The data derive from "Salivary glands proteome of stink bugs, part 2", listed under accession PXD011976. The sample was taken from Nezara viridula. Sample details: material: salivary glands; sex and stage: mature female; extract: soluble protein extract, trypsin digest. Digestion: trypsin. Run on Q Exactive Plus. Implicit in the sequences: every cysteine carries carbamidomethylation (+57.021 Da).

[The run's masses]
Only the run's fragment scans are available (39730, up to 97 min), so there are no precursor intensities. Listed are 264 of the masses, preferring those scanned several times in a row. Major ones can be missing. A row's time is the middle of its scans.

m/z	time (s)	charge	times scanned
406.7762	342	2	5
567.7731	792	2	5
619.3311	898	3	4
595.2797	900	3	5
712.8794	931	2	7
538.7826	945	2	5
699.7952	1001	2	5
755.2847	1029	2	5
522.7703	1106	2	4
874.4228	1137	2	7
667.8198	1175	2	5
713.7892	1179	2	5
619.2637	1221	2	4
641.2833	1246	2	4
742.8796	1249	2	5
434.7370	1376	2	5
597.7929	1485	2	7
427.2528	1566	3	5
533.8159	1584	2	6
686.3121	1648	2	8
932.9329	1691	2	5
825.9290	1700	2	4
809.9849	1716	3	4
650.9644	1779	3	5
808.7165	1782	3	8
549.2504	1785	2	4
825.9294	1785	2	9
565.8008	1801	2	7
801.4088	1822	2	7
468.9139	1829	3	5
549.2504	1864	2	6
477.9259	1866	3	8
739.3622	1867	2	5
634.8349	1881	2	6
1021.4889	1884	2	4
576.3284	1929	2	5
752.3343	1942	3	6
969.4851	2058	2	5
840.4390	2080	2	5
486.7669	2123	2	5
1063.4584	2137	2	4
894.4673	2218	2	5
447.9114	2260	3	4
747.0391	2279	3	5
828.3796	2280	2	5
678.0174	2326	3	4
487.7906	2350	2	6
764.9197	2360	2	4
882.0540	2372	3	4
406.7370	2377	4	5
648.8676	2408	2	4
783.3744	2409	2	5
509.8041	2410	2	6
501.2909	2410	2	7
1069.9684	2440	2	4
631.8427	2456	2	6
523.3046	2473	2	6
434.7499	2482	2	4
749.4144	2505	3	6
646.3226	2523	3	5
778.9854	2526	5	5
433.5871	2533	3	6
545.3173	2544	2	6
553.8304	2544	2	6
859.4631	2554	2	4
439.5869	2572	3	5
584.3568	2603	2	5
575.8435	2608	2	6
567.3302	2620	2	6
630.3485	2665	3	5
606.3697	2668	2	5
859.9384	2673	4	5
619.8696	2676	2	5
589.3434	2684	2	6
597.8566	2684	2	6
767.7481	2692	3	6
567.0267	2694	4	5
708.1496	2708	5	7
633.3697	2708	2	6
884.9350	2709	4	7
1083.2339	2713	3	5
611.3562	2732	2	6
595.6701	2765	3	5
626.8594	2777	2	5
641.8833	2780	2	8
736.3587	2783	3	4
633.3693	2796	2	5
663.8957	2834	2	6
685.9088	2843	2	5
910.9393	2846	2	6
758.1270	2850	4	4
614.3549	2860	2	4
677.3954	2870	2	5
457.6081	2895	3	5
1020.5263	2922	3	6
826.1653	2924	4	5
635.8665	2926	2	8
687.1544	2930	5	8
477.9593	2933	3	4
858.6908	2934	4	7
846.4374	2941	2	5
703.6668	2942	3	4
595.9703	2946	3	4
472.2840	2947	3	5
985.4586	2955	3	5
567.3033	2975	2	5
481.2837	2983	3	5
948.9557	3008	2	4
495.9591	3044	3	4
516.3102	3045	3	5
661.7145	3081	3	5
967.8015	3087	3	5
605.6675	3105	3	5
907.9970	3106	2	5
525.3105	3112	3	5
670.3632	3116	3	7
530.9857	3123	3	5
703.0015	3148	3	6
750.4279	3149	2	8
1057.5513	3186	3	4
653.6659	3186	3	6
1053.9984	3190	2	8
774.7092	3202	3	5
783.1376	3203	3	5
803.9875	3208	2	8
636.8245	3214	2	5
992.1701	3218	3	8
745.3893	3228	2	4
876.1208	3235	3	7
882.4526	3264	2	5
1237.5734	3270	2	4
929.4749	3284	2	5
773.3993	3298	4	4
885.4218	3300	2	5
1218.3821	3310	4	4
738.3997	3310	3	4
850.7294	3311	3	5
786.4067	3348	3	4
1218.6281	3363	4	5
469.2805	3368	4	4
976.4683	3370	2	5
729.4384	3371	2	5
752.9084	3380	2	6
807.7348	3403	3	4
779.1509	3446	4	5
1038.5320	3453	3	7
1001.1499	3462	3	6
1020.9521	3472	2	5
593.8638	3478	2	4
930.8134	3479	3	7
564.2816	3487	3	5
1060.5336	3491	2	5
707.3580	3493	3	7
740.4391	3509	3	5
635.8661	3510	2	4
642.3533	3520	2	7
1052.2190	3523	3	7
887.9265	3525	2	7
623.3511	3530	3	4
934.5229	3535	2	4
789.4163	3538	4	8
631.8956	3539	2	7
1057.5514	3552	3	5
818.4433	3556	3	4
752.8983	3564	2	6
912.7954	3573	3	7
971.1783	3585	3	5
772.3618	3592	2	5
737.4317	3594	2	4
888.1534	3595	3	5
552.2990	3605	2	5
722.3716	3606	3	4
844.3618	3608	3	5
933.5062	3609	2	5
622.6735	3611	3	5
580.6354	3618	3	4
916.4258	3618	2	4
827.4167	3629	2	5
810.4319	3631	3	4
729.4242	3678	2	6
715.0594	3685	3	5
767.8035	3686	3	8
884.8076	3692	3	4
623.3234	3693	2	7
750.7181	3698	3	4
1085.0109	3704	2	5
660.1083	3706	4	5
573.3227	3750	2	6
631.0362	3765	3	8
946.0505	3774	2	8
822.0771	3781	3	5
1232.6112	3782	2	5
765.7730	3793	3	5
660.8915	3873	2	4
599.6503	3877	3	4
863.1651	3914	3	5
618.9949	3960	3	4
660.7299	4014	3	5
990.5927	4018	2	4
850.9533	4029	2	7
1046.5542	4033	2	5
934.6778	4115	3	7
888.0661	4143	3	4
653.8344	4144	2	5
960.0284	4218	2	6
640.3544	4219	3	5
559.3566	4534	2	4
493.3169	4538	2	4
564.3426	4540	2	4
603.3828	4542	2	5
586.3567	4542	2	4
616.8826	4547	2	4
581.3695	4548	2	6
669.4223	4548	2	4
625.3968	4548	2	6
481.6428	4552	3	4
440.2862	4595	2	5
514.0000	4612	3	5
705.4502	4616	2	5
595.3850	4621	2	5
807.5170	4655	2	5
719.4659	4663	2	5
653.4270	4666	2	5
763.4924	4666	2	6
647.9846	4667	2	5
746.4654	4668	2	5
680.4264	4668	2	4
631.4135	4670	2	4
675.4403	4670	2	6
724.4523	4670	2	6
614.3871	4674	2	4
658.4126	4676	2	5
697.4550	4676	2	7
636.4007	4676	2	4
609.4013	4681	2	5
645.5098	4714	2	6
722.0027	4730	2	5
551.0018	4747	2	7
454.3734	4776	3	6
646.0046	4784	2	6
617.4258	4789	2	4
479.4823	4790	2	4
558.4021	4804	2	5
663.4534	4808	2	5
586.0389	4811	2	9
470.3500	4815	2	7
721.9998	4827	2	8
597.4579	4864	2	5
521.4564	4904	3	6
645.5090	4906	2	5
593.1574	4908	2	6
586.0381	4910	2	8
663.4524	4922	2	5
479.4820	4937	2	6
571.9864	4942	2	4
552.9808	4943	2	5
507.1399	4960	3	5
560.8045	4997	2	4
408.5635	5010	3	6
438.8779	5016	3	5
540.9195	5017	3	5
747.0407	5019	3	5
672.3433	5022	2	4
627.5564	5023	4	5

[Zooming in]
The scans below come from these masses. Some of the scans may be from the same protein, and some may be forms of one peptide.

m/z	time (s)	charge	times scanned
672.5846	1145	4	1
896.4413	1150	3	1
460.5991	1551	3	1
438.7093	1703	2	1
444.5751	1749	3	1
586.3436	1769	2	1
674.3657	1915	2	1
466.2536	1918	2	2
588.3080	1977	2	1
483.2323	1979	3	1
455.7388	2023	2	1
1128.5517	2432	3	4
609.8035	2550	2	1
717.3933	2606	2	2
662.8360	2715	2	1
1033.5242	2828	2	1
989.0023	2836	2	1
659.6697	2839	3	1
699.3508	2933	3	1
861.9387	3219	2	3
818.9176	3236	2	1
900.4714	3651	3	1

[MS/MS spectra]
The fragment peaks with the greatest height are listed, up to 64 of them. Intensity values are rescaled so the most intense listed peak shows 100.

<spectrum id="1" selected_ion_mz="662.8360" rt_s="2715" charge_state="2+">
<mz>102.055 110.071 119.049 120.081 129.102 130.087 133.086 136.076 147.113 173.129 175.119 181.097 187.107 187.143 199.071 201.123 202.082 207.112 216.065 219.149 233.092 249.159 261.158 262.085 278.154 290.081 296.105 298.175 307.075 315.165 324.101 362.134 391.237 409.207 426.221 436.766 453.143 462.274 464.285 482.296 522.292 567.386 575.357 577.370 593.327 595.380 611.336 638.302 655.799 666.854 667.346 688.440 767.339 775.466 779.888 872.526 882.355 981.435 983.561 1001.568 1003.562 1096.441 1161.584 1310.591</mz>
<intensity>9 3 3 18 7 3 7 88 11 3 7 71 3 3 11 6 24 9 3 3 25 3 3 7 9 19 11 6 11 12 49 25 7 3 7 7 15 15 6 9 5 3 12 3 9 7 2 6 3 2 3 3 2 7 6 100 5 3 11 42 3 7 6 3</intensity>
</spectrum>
Matches:
1) YCEPSIIALMK | 0.99
Fragment matches:
102.055  imm(E)
129.102  y_1-H2O+
130.087  y_1-NH3+
136.076  imm(Y)
147.113  y_1+
173.129  int. SI-CO
201.123  int. SI
262.085  int. CE-CO
278.154  y_2+
290.081  int. CE
296.105  a_2+
298.175  int. PSI
324.101  b_2+
391.237  y_3+
436.766  y_8++
453.143  b_3+
462.274  y_4+
482.296  int. PSIIA
575.357  y_5+
595.380  int. PSIIAL
688.440  y_6+
775.466  y_7+
872.526  y_8+
983.561  y_9-H2O+
1001.568  y_9+
Probably mixed in: SNLLFVTIDVDEPDHNR [z=3] - y_1+ 175.119, b_2+ 202.082, b_3+ 315.165, y_3+ 426.221, y_5+ 638.302, y_6+ 767.339, y_8+ 981.435, y_11+ 1310.591

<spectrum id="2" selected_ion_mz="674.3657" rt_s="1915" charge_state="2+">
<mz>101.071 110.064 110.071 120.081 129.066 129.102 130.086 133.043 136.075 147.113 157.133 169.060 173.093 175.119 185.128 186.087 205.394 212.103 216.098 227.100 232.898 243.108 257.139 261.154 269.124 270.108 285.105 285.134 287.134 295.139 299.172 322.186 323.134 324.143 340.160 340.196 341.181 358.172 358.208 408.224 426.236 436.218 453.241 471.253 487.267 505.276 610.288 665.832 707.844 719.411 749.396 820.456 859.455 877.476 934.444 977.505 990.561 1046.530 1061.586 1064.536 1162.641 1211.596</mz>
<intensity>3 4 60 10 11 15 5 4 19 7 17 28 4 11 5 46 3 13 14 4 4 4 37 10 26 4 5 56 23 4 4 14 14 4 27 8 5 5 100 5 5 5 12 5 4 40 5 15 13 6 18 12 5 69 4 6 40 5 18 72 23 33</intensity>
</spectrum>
Matches:
1) GQTALGTTIFPNK | 0.99
Fragment matches:
101.071  imm(Q)
120.081  imm(F)
129.102  y_1-H2O+
130.086  y_1-NH3+
147.113  y_1+
157.133  int. AL-CO
169.060  b_2-NH3+
173.093  int. TA
185.128  int. AL
186.087  b_2+
212.103  int. PN
261.154  y_2+
269.124  b_3-H2O+
270.108  b_3-NH3+
287.134  b_3+
340.160  b_4-H2O+
340.196  y_3-H2O+
341.181  y_3-NH3+
358.172  b_4+
358.208  y_3+
453.241  b_5-H2O+
471.253  b_5+
487.267  y_9-NH3++
505.276  y_4+
719.411  y_6+
820.456  y_7+
877.476  y_8+
990.561  y_9+
1162.641  y_11+
Probably mixed in: HFSVEGQLEFR [z=2] - y_1+ 175.119, b_2+ 285.134, y_2+ 322.186, y_6+ 749.396, y_8+ 977.505, y_9+ 1064.536, y_10+ 1211.596

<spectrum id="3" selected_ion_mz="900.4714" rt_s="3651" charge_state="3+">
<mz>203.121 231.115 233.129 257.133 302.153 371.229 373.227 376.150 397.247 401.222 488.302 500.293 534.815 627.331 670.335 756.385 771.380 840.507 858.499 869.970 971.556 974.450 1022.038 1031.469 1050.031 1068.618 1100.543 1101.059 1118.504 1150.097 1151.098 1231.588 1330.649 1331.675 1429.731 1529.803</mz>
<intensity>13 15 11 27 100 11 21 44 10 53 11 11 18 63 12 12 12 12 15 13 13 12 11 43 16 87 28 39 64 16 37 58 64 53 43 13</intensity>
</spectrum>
Matches:
1) GLMVVTGSESPIVVVLSGSMEPAFHR | 0.99
Fragment matches:
203.121  int. MV-CO
231.115  int. MV
257.133  y_4-NH3++
302.153  b_3+
373.227  a_4+
397.247  int. SPIV
401.222  b_4+
500.293  b_5+
627.331  y_5+
756.385  y_6+
869.970  y_16++
974.450  y_8+
1031.469  y_9+
1050.031  y_20++
1100.543  y_21++
1118.504  y_10+
1150.097  y_22++
1231.588  y_11+
1330.649  y_12+
1429.731  y_13+

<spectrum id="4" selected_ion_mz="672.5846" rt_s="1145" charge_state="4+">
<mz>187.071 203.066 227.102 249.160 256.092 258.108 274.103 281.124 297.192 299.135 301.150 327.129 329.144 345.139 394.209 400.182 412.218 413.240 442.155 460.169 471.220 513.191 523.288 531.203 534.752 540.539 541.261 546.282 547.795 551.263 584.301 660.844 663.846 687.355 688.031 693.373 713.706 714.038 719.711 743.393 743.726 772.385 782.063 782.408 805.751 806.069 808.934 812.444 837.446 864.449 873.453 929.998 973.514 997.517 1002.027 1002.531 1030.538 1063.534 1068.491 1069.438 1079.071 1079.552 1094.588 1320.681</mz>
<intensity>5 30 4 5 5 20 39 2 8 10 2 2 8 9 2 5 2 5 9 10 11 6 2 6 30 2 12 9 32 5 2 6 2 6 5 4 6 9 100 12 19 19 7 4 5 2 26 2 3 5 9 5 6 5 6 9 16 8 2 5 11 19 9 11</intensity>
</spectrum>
Matches:
1) SDAADAPGGSIEPAKPEPPKPEPSSQK | 0.99
Fragment matches:
187.071  int. DA
203.066  b_2+
227.102  int. EP
256.092  b_3-H2O+
258.108  int. DAA
274.103  b_3+
297.192  int. PAK
299.135  int. PGGS
327.129  b_4-H2O+
329.144  int. AADA
345.139  b_4+
400.182  int. PSSQ
412.218  int. PGGSI
442.155  b_5-H2O+
460.169  b_5+
513.191  b_6-H2O+
523.288  int. PAKPE
531.203  b_6+
541.261  int. PGGSIE
546.282  y_5+
547.795  y_10++
660.844  y_12++
687.355  y_20+++
719.711  y_21+++
743.393  y_22+++
743.726  y_22+++ isotope
772.385  y_7+
808.934  y_15++
864.449  y_16-H2O++
873.453  y_16++
929.998  y_17++
973.514  y_18++
997.517  y_9+
1002.027  y_19++
1002.531  y_19++ isotope
1030.538  y_20++
1079.071  y_21++
1094.588  y_10+
1320.681  y_12+

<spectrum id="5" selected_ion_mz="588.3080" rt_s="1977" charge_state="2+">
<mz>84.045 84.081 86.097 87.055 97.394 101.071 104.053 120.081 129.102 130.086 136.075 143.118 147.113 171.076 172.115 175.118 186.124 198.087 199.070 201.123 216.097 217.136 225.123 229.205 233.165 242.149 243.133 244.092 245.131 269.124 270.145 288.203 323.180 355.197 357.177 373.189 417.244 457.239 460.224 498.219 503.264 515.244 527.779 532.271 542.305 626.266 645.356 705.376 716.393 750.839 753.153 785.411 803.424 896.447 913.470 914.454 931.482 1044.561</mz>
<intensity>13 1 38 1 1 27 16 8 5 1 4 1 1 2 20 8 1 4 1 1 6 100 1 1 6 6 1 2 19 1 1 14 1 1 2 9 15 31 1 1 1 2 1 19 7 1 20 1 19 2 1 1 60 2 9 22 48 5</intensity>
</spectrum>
Matches:
1) MIQSALDELR | 0.99
Fragment matches:
84.045  imm(E-H2O)
86.097  imm(L/I)
101.071  imm(Q)
104.053  imm(M)
175.118  y_1+
198.087  int. QS-H2O
216.097  int. QS
217.136  a_2+
225.123  int. EL-H2O
242.149  int. IQ
243.133  int. EL
245.131  b_2+
288.203  y_2+
323.180  y_5++
373.189  b_3+
417.244  y_3+
457.239  y_8-H2O++
460.224  b_4+
515.244  y_4-NH3+
532.271  y_4+
645.356  y_5+
716.393  y_6+
785.411  y_7-H2O+
803.424  y_7+
913.470  y_8-H2O+
914.454  y_8-NH3+
931.482  y_8+
1044.561  y_9+

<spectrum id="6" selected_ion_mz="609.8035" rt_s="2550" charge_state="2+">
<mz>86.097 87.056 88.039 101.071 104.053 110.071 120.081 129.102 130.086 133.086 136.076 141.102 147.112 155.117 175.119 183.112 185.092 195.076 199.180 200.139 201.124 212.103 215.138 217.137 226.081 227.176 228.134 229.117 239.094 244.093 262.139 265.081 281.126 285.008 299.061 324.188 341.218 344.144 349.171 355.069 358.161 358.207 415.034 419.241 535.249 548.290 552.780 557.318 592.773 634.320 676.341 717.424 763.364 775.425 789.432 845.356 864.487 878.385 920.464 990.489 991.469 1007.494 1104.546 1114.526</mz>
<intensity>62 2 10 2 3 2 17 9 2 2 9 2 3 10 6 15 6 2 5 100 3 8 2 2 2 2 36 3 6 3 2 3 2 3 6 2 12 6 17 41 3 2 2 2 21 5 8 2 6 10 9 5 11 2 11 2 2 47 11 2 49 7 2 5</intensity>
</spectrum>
Matches:
1) NLIDEVWSDK | 0.99
Fragment matches:
86.097  imm(L/I)
87.056  a_1+
88.039  imm(D)
129.102  y_1-H2O+
130.086  y_1-NH3+
147.112  y_1+
199.180  int. LI-CO
200.139  a_2+
201.124  int. ID-CO
227.176  int. LI
228.134  b_2+
229.117  int. ID
262.139  y_2+
324.188  b_3-NH3+
341.218  b_3+
344.144  int. DEV
349.171  y_3+
358.161  int. IDE
535.249  y_4+
552.780  y_9++
634.320  y_5+
763.364  y_6+
878.385  y_7+
991.469  y_8+
1104.546  y_9+

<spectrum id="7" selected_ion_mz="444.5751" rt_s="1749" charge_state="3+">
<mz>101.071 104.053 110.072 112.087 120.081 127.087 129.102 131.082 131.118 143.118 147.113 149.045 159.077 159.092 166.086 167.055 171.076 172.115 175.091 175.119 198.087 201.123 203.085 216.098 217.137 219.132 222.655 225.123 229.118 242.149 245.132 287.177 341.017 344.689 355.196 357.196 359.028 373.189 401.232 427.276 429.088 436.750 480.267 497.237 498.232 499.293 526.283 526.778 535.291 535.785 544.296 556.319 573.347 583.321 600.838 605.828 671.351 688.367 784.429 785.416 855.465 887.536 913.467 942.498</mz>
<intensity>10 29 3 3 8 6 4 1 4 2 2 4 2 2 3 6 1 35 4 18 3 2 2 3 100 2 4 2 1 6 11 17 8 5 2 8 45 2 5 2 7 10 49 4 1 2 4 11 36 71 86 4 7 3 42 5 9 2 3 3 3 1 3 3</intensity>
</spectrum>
Relative to scan 5, the neutral mass is about 156.10 Da heavier. Recurring here: scan 5's b_2+, b_3+ and y_1+. Shifted by that mass, divided by the ion's charge: that scan's y_3+ to 573.347 (y_4+ here), y_4+ to 688.367 (y_5+ here), y_5++ to 401.232 (y_6++ here).
Matches:
1) MIQSALDELRR | 0.99
Fragment matches:
101.071  imm(Q)
104.053  imm(M)
112.087  imm(R-NH3)
131.082  int. SA-CO
159.077  int. SA
175.119  y_1+
198.087  int. QS-H2O
201.123  int. LD-CO
216.098  int. QS
217.137  a_2+
222.655  y_3++
229.118  int. LD
242.149  int. IQ
245.132  b_2+
287.177  y_4++
344.689  y_5++
373.189  b_3+
401.232  y_6++
427.276  y_3-NH3+
436.750  y_7++
480.267  y_8++
535.291  y_9-H2O++
535.785  y_9-NH3++
544.296  y_9++
556.319  y_4-NH3+
573.347  y_4+
600.838  y_10++
671.351  y_5-NH3+
688.367  y_5+
784.429  y_6-NH3+
855.465  y_7-NH3+
942.498  y_8-NH3+

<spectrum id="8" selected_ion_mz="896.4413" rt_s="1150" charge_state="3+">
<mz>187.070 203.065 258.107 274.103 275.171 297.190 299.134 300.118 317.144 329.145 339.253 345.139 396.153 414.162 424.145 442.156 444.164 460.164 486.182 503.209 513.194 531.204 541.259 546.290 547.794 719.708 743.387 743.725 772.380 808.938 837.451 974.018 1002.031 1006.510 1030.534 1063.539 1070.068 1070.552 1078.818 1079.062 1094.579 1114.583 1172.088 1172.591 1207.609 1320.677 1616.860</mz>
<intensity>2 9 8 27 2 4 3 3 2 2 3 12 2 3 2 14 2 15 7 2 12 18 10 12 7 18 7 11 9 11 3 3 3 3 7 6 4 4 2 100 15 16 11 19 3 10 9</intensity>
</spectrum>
The same neutral mass as scan 4, at another charge and at about the same time. Shared peaks include scan 4's y_7+, y_10+, y_10++, y_12+, y_15++, y_19++, y_20++ and y_21++.
Matches:
1) SDAADAPGGSIEPAKPEPPKPEPSSQK | 0.99
Fragment matches:
187.070  int. DA
203.065  b_2+
258.107  int. DAA
274.103  b_3+
275.171  y_2+
297.190  int. PAK
299.134  int. PGGS
317.144  a_4+
329.145  int. AADA
345.139  b_4+
442.156  b_5-H2O+
460.164  b_5+
503.209  a_6+
513.194  b_6-H2O+
531.204  b_6+
541.259  int. PGGSIE
546.290  y_5+
547.794  y_10++
772.380  y_7+
808.938  y_15++
1002.031  y_19++
1030.534  y_20++
1070.068  y_21-H2O++
1070.552  y_21-NH3++
1079.062  y_21++
1094.579  y_10+
1114.583  y_22++
1172.088  y_23++
1172.591  y_23++ isotope
1207.609  y_24++
1320.677  y_12+
1616.860  y_15+

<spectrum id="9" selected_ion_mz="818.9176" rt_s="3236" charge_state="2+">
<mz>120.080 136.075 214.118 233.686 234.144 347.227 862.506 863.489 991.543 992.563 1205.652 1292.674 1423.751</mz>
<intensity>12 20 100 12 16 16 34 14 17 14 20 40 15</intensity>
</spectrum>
Matches:
1) VNMSDVESMALILSK | 0.99
Fragment matches:
214.118  b_2+
234.144  y_2+
347.227  y_3+
862.506  y_8+
991.543  y_9+
1205.652  y_11+
1292.674  y_12+

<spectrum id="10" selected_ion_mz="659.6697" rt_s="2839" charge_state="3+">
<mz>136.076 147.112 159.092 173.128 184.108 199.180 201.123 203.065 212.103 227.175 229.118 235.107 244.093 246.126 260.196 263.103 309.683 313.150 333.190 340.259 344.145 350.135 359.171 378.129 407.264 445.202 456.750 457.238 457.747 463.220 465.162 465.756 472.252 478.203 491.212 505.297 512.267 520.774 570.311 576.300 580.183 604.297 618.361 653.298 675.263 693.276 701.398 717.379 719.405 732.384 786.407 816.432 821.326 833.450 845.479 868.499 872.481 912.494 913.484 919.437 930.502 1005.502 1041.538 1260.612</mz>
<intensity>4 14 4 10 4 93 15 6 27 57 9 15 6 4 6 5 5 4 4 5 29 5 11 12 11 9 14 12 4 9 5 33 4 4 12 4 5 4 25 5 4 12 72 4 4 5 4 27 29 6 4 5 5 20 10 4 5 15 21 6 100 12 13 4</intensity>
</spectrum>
Matches:
1) IILDDFSDQPNTPNFLK | 0.99
Fragment matches:
147.112  y_1+
184.108  int. PN-CO
199.180  a_2+
201.123  int. LD-CO
203.065  int. SD
212.103  int. PN
227.175  b_2+
229.118  int. LD
235.107  int. FS
244.093  int. DQ
260.196  y_2+
263.103  int. DF
309.683  y_5++
313.150  int. PNT
340.259  b_3+
344.145  int. LDD
350.135  int. DFS
359.171  int. PNF
378.129  int. DDF
407.264  y_3+
456.750  y_8-H2O++
457.238  y_8-NH3++
465.162  int. DDFS
465.756  y_8++
472.252  int. PNFL
491.212  int. LDDF
520.774  y_9-H2O++
570.311  b_5+
618.361  y_5+
701.398  y_6-H2O+
717.379  b_6+
719.405  y_6+
786.407  b_7-H2O+
833.450  y_7+
912.494  y_8-H2O+
913.484  y_8-NH3+
919.437  b_8+
930.502  y_8+
1041.538  y_9-NH3+
1260.612  y_11+

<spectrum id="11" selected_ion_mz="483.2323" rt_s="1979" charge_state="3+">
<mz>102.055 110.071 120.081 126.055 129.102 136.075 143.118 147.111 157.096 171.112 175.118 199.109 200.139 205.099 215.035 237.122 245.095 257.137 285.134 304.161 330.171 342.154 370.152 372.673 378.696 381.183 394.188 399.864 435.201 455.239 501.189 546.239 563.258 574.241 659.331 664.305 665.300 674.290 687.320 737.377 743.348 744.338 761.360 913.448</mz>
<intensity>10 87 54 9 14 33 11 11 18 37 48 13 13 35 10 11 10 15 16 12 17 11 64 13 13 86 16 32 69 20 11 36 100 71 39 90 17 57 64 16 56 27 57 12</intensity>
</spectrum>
Matches:
1) TMHFGIPTQMER | 0.99
Fragment matches:
102.055  imm(E)
110.071  imm(H)
120.081  imm(F)
143.118  int. GI-CO
171.112  int. GI
175.118  y_1+
199.109  int. PT
205.099  a_2+
257.137  int. HF-CO
285.134  int. HF
304.161  y_2+
342.154  a_3+
370.152  b_3+
372.673  y_6-NH3++
381.183  y_6++
435.201  y_3+
455.239  int. HFGI
563.258  y_4+
574.241  b_5+
659.331  a_6+
664.305  y_5+
665.300  y_11-NH3++
687.320  b_6+
743.348  y_6-H2O+
744.338  y_6-NH3+
761.360  y_6+
913.448  y_8-H2O+

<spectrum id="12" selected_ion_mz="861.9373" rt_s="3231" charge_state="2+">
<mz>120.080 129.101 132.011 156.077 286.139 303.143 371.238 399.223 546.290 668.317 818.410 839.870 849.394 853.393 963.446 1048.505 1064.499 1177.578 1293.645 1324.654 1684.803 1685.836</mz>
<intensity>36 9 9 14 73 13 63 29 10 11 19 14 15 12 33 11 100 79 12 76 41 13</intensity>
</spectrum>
Matches:
1) GDLLFLTNFESDPVR | 0.99
Fragment matches:
120.080  imm(F)
286.139  b_3+
371.238  y_3+
399.223  b_4+
546.290  b_5+
849.394  y_7+
963.446  y_8+
1064.499  y_9+
1177.578  y_10+
1324.654  y_11+

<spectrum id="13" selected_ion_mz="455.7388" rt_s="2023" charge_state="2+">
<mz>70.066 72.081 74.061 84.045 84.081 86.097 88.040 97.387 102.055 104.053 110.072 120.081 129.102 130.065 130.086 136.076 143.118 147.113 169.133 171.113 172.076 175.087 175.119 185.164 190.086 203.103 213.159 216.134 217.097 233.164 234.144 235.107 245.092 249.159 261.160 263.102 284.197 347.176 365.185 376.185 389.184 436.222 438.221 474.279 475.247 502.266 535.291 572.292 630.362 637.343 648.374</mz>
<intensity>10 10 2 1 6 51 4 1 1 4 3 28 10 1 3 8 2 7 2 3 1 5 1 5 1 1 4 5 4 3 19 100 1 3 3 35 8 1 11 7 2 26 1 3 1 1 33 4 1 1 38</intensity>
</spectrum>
Matches:
1) DFLVAMSK | 0.99
Fragment matches:
72.081  imm(V)
84.081  imm(K-NH3)
86.097  imm(L/I)
88.040  a_1+
104.053  imm(M)
120.081  imm(F)
129.102  y_1-H2O+
130.086  y_1-NH3+
143.118  int. VA-CO
147.113  y_1+
171.113  int. VA
185.164  int. LV-CO
213.159  int. LV
216.134  y_2-H2O+
233.164  int. FL-CO
234.144  y_2+
235.107  a_2+
245.092  b_2-H2O+
261.160  int. FL
263.102  b_2+
284.197  int. LVA
347.176  y_3-H2O+
365.185  y_3+
376.185  b_3+
389.184  int. VAMS
436.222  y_4+
535.291  y_5+
630.362  y_6-H2O+
648.374  y_6+

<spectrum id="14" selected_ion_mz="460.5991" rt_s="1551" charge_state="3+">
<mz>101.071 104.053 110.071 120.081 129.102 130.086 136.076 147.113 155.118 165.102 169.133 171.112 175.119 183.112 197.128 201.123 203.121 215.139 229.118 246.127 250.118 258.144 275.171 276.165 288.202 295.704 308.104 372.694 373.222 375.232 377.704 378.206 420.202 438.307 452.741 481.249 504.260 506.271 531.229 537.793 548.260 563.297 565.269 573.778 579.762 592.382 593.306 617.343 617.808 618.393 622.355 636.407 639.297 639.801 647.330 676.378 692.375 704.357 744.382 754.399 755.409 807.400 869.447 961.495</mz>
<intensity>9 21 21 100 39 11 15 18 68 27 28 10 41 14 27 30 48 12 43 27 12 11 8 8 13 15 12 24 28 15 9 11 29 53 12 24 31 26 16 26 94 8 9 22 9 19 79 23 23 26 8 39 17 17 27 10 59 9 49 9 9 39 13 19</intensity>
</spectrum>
Matches:
1) KPVIPTPVQMNR | 0.99
Fragment matches:
101.071  imm(Q)
104.053  imm(M)
175.119  y_1+
372.694  y_6++
420.202  y_3+
438.307  b_4+
531.229  y_4-NH3+
548.260  y_4+
617.343  y_11-H2O++
618.393  b_6-H2O+
636.407  b_6+
647.330  y_5+
744.382  y_6+

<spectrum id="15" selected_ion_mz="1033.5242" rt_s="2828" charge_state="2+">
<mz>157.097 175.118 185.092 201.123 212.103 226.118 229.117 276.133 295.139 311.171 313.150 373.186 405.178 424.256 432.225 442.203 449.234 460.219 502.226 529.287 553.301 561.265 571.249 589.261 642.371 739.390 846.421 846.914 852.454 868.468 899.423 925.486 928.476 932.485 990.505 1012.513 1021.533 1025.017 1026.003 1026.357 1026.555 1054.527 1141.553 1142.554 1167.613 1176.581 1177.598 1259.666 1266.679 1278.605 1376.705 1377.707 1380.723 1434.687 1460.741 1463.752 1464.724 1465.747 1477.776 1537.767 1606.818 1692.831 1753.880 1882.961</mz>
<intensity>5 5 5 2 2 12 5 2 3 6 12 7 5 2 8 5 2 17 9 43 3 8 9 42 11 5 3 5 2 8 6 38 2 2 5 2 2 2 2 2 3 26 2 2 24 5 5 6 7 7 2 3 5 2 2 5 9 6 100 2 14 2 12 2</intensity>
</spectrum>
Matches:
1) SPQFEPNVIEGPEIPAWR | 0.99
Fragment matches:
157.097  a_2+
175.118  y_1+
185.092  b_2+
212.103  int. PN
226.118  int. PQ
276.133  int. QF
295.139  b_3-H2O+
311.171  int. PNV
313.150  b_3+
373.186  int. PQF
405.178  int. QFE
424.256  int. PNVI
432.225  a_4+
442.203  b_4-H2O+
460.219  b_4+
502.226  int. PQFE
529.287  y_4+
553.301  int. PNVIE
561.265  a_5+
571.249  b_5-H2O+
589.261  b_5+
642.371  y_5+
739.390  y_13++
868.468  y_7+
899.423  b_8+
925.486  y_8+
1012.513  b_9+
1054.527  y_9+
1141.553  b_10+
1142.554  b_10+ isotope
1167.613  y_10+
1266.679  y_11+
1278.605  b_12-NH3+
1380.723  y_12+
1460.741  y_13-NH3+
1477.776  y_13+
1606.818  y_14+
1753.880  y_15+

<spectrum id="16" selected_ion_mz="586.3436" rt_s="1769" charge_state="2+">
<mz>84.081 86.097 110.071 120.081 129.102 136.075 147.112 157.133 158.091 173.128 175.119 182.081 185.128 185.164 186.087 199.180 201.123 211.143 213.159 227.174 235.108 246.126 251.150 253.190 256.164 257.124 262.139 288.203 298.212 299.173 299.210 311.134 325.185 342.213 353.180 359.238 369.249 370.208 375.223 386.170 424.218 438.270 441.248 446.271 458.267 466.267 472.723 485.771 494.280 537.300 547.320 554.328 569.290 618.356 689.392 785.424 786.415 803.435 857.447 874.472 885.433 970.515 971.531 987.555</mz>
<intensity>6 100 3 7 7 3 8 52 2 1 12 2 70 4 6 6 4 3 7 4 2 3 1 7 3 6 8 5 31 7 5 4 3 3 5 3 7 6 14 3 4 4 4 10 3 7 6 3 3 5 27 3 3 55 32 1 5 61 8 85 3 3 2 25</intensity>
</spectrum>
Matches:
1) ALIANAATSALR | 0.99
Fragment matches:
86.097  imm(L/I)
157.133  a_2+
158.091  y_1-NH3+
175.119  y_1+
185.128  b_2+
186.087  int. AN
199.180  int. LI-CO
227.174  int. LI
257.124  int. ANA
288.203  y_2+
298.212  b_3+
299.173  int. IAN
342.213  y_3-NH3+
359.238  y_3+
369.249  b_4+
370.208  int. IANA
446.271  y_4+
466.267  b_5-NH3+
485.771  y_10-NH3++
494.280  y_10++
537.300  b_6-NH3+
547.320  y_5+
554.328  b_6+
618.356  y_6+
689.392  y_7+
785.424  y_8-H2O+
786.415  y_8-NH3+
803.435  y_8+
857.447  y_9-NH3+
874.472  y_9+
987.555  y_10+

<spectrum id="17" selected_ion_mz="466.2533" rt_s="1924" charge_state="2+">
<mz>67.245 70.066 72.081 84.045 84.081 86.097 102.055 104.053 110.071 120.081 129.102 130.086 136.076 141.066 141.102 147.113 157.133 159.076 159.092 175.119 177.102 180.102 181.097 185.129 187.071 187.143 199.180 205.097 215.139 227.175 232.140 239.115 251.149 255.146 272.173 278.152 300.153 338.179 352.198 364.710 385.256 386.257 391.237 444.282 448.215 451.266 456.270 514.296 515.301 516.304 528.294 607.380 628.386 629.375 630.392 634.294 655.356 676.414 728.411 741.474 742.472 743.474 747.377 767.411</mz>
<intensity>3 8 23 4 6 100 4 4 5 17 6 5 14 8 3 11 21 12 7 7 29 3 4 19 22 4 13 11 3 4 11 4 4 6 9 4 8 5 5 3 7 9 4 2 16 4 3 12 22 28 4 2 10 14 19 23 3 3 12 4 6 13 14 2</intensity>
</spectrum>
Matches:
1) ALLWTDGR | 0.99
Fragment matches:
86.097  imm(L/I)
157.133  a_2+
159.092  imm(W)
175.119  y_1+
185.129  b_2+
232.140  y_2+
448.215  y_4+
634.294  y_5+
747.377  y_6+

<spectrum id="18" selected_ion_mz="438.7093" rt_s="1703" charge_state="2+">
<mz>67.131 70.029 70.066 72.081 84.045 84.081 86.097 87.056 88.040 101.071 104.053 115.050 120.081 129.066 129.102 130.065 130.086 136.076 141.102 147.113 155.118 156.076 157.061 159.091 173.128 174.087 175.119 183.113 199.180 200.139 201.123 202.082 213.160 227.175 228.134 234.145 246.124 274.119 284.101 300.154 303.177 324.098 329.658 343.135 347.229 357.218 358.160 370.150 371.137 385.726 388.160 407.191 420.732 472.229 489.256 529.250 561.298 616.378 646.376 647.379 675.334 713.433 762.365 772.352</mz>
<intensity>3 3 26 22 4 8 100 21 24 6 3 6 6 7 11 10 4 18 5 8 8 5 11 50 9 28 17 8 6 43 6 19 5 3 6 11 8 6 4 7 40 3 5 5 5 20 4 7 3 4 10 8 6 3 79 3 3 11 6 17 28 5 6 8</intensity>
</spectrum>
Matches:
1) NSWWGAR | 0.99
Fragment matches:
87.056  a_1+
159.091  imm(W)
174.087  a_2+
175.119  y_1+
202.082  b_2+
303.177  y_3+
329.658  y_5-NH3++
370.150  b_3-H2O+
371.137  b_3-NH3+
388.160  b_3+
472.229  y_4-NH3+
489.256  y_4+
675.334  y_5+
762.365  y_6+

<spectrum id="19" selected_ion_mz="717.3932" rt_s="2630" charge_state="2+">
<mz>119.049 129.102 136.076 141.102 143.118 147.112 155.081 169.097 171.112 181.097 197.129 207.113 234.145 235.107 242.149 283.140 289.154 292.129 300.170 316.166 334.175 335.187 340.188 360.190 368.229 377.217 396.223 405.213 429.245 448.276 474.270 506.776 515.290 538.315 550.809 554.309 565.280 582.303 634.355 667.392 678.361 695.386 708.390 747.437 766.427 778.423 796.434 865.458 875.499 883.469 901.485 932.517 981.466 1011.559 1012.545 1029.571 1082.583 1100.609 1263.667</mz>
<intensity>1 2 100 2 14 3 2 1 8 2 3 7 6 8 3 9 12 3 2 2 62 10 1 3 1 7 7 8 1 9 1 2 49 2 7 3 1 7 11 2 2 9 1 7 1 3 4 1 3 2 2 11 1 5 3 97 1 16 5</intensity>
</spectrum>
Matches:
1) GLYAPGQLWLTSK | 0.99
Fragment matches:
129.102  y_1-H2O+
136.076  imm(Y)
141.102  int. AP-CO
143.118  a_2+
147.112  y_1+
155.081  int. PG
169.097  int. AP
171.112  b_2+
207.113  int. YA-CO
234.145  y_2+
235.107  int. YA
242.149  int. QL
283.140  int. PGQ
300.170  int. LW
316.166  b_3-H2O+
334.175  b_3+
377.217  a_4+
396.223  int. PGQL
405.213  b_4+
429.245  y_7-H2O++
448.276  y_4+
506.776  y_9-NH3++
515.290  y_9++
550.809  y_10++
582.303  int. PGQLW
634.355  y_5+
695.386  int. PGQLWL
708.390  p-H2O++
747.437  y_6+
875.499  y_7+
932.517  y_8+
1011.559  y_9-H2O+
1012.545  y_9-NH3+
1029.571  y_9+
1100.609  y_10+
1263.667  y_11+

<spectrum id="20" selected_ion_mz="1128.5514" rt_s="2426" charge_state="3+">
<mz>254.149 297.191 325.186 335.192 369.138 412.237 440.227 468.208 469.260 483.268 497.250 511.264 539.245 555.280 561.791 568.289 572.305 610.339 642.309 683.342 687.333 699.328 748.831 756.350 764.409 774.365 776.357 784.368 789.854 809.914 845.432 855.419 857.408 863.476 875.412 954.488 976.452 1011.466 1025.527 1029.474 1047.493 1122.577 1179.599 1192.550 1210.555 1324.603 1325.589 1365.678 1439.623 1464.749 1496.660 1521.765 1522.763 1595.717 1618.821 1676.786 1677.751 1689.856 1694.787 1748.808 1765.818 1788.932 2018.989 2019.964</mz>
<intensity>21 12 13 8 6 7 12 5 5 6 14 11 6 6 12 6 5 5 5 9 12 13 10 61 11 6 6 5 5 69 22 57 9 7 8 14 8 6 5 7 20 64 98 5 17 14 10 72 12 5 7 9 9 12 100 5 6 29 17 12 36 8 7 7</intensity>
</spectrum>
Matches: no reliable match
Several fragments fit a peptide of similar m/z: SLNKEDSTTAYNNGVVAPGVWGPAVVGGSGYSTK [z=3] - y_3+ 335.192, y_5+ 555.280, b_5+ 572.305, y_6+ 642.309, b_6+ 687.333, y_7+ 699.328, y_8+ 756.350, b_7+ 774.365, y_9+ 855.419, b_8+ 875.412, y_10+ 954.488, b_9+ 976.452, y_11+ 1025.527, b_10+ 1047.493, y_12+ 1122.577, y_13+ 1179.599, b_11+ 1210.555, b_12+ 1324.603, y_14+ 1365.678, y_15+ 1464.749, y_16+ 1521.765, y_17+ 1618.821, y_18+ 1689.856, y_19+ 1788.932

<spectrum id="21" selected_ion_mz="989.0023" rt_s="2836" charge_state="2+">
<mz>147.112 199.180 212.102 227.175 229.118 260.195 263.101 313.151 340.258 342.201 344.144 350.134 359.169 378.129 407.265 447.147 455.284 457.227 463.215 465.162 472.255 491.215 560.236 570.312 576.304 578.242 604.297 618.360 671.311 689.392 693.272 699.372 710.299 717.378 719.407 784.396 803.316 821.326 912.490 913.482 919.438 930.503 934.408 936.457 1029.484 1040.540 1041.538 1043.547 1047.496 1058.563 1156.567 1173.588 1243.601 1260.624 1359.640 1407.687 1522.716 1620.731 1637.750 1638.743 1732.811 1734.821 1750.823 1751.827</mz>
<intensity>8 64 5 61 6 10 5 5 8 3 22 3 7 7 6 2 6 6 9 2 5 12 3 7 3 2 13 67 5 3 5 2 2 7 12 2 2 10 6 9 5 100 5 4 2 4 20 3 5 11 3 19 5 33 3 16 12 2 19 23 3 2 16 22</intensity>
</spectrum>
Same neutral mass as scan 10, at another charge and at about the same time. Shared peaks include that scan's b_8+, y_1+, y_2+, y_3+, y_5+, y_6+, y_8+ and y_11+.
Matches:
1) IILDDFSDQPNTPNFLK | 0.99
Fragment matches:
147.112  y_1+
199.180  a_2+
212.102  int. PN
227.175  b_2+
229.118  int. LD
260.195  y_2+
263.101  int. DF
313.151  int. PNT
340.258  b_3+
342.201  int. ILD
344.144  int. LDD
350.134  int. DFS
359.169  int. PNF
378.129  int. DDF
407.265  y_3+
455.284  b_4+
457.227  int. ILDD
465.162  int. DDFS
472.255  int. PNFL
491.215  int. LDDF
570.312  b_5+
618.360  y_5+
671.311  int. PNTPNF
699.372  b_6-H2O+
717.378  b_6+
719.407  y_6+
912.490  y_8-H2O+
913.482  y_8-NH3+
919.438  b_8+
930.503  y_8+
1029.484  b_9-H2O+
1041.538  y_9-NH3+
1047.496  b_9+
1058.563  y_9+
1156.567  y_10-NH3+
1173.588  y_10+
1243.601  y_11-NH3+
1260.624  y_11+
1359.640  b_12+
1407.687  y_12+
1522.716  y_13+
1637.750  y_14+
1638.743  y_14+ isotope
1732.811  y_15-H2O+
1750.823  y_15+
1751.827  y_15+ isotope

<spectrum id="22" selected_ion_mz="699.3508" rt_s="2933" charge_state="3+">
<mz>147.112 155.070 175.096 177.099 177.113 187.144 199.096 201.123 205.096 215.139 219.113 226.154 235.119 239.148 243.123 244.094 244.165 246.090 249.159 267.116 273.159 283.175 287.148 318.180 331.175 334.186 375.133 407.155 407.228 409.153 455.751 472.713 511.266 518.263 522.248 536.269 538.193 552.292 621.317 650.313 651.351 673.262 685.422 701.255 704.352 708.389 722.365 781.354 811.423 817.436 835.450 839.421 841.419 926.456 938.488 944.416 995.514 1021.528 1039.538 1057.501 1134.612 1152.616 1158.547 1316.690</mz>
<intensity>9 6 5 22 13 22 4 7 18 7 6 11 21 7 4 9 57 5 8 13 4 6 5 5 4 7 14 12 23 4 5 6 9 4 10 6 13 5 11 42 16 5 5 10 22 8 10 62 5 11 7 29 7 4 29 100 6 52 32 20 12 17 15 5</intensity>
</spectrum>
Matches:
1) GFLPHVGMVTIYMNEYPK | 0.99
Fragment matches:
147.112  y_1+
177.099  a_2+
187.144  int. TI-CO
201.123  int. VT
205.096  b_2+
215.139  int. TI
226.154  y_2-H2O+
235.119  int. PH
244.094  int. NE
244.165  y_2+
246.090  int. MN
318.180  b_3+
334.186  int. PHV
375.133  int. MNE
407.155  int. NEY
407.228  y_3+
409.153  int. YMN
472.713  y_7++
511.266  b_10-H2O++
518.263  y_4-H2O+
522.248  int. PHVGM
536.269  y_4+
538.193  int. YMNE
552.292  b_5+
621.317  int. PHVGMV
650.313  y_5+
781.354  y_6+
811.423  a_8+
839.421  b_8+
938.488  b_9+
944.416  y_7+
1021.528  b_10-H2O+
1039.538  b_10+
1057.501  y_8+
1134.612  b_11-H2O+
1152.616  b_11+
1158.547  y_9+

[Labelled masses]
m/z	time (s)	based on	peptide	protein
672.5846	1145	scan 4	SDAADAPGGSIEPAKPEPPKPEPSSQK	Uncharacterized protein (A0A9P0HF77)
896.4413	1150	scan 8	SDAADAPGGSIEPAKPEPPKPEPSSQK	Uncharacterized protein (A0A9P0HF77)
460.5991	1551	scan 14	KPVIPTPVQMNR	Uncharacterized protein (A0A9P0HF77)
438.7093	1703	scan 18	NSWWGAR	Uncharacterized protein (A0A9P0E9P8)
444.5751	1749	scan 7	MIQSALDELRR	Signal peptidase complex catalytic subunit SEC11 (A0A9P0HJE4)
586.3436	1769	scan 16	ALIANAATSALR	Uncharacterized protein (A0A9P0E9P8)
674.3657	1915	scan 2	GQTALGTTIFPNK	Xaa-Pro aminopeptidase 1 (A0A9P0E8L3)
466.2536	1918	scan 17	ALLWTDGR	Xaa-Pro aminopeptidase 1 (A0A9P0E8L3)
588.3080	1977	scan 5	MIQSALDELR	Signal peptidase complex catalytic subunit SEC11 (A0A9P0HJE4)
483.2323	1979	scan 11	TMHFGIPTQMER	Xaa-Pro aminopeptidase 1 (A0A9P0E8L3)
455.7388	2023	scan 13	DFLVAMSK	Uncharacterized protein (A0A9P0E9P8)
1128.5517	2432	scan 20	no label	-
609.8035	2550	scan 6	NLIDEVWSDK	Xaa-Pro aminopeptidase 1 (A0A9P0E8L3)
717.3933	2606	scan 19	GLYAPGQLWLTSK	Signal peptidase complex catalytic subunit SEC11 (A0A9P0HJE4)
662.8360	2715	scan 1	YCEPSIIALMK	Xaa-Pro aminopeptidase 1 (A0A9P0E8L3)
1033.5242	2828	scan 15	SPQFEPNVIEGPEIPAWR	Uncharacterized protein (A0A9P0HF77)
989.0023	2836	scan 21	IILDDFSDQPNTPNFLK	Uncharacterized protein (A0A9P0E9P8)
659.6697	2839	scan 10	IILDDFSDQPNTPNFLK	Uncharacterized protein (A0A9P0E9P8)
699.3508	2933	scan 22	GFLPHVGMVTIYMNEYPK	Signal peptidase complex catalytic subunit SEC11 (A0A9P0HJE4)
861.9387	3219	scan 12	GDLLFLTNFESDPVR	Signal peptidase complex catalytic subunit SEC11 (A0A9P0HJE4)
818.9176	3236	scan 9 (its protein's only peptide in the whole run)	VNMSDVESMALILSK	Coiled-coil domain-containing protein AGAP005037 (A0A9P0MHC5) (rests on one peptide)
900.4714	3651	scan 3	GLMVVTGSESPIVVVLSGSMEPAFHR	Signal peptidase complex catalytic subunit SEC11 (A0A9P0HJE4)

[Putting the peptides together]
- Scans 1, 2, 6, 11 and 17: 5 peptides of Xaa-Pro aminopeptidase 1 (NEZAVI_LOCUS2796, A0A9P0E8L3). These scans cover residues 88-95, 167-176, 317-327, 438-449 and 458-470 of its 628 residues.
- Scans 3, 5, 7, 12, 19 and 22: 6 peptides of Signal peptidase complex catalytic subunit SEC11 (NEZAVI_LOCUS11847, A0A9P0HJE4). These scans cover residues 1-11, 37-77, 123-135 and 143-160 of its 178 residues.
- Scans 4, 8, 14 and 15: 3 peptides of Uncharacterized protein (NEZAVI_LOCUS9933, A0A9P0HF77). These scans cover residues 26-52, 171-188 and 196-207 of its 241 residues.
- Scans 10, 13, 16, 18 and 21: 4 peptides of Uncharacterized protein (NEZAVI_LOCUS3438, A0A9P0E9P8). These scans cover residues 61-72, 85-92, 140-146 and 215-231 of its 254 residues.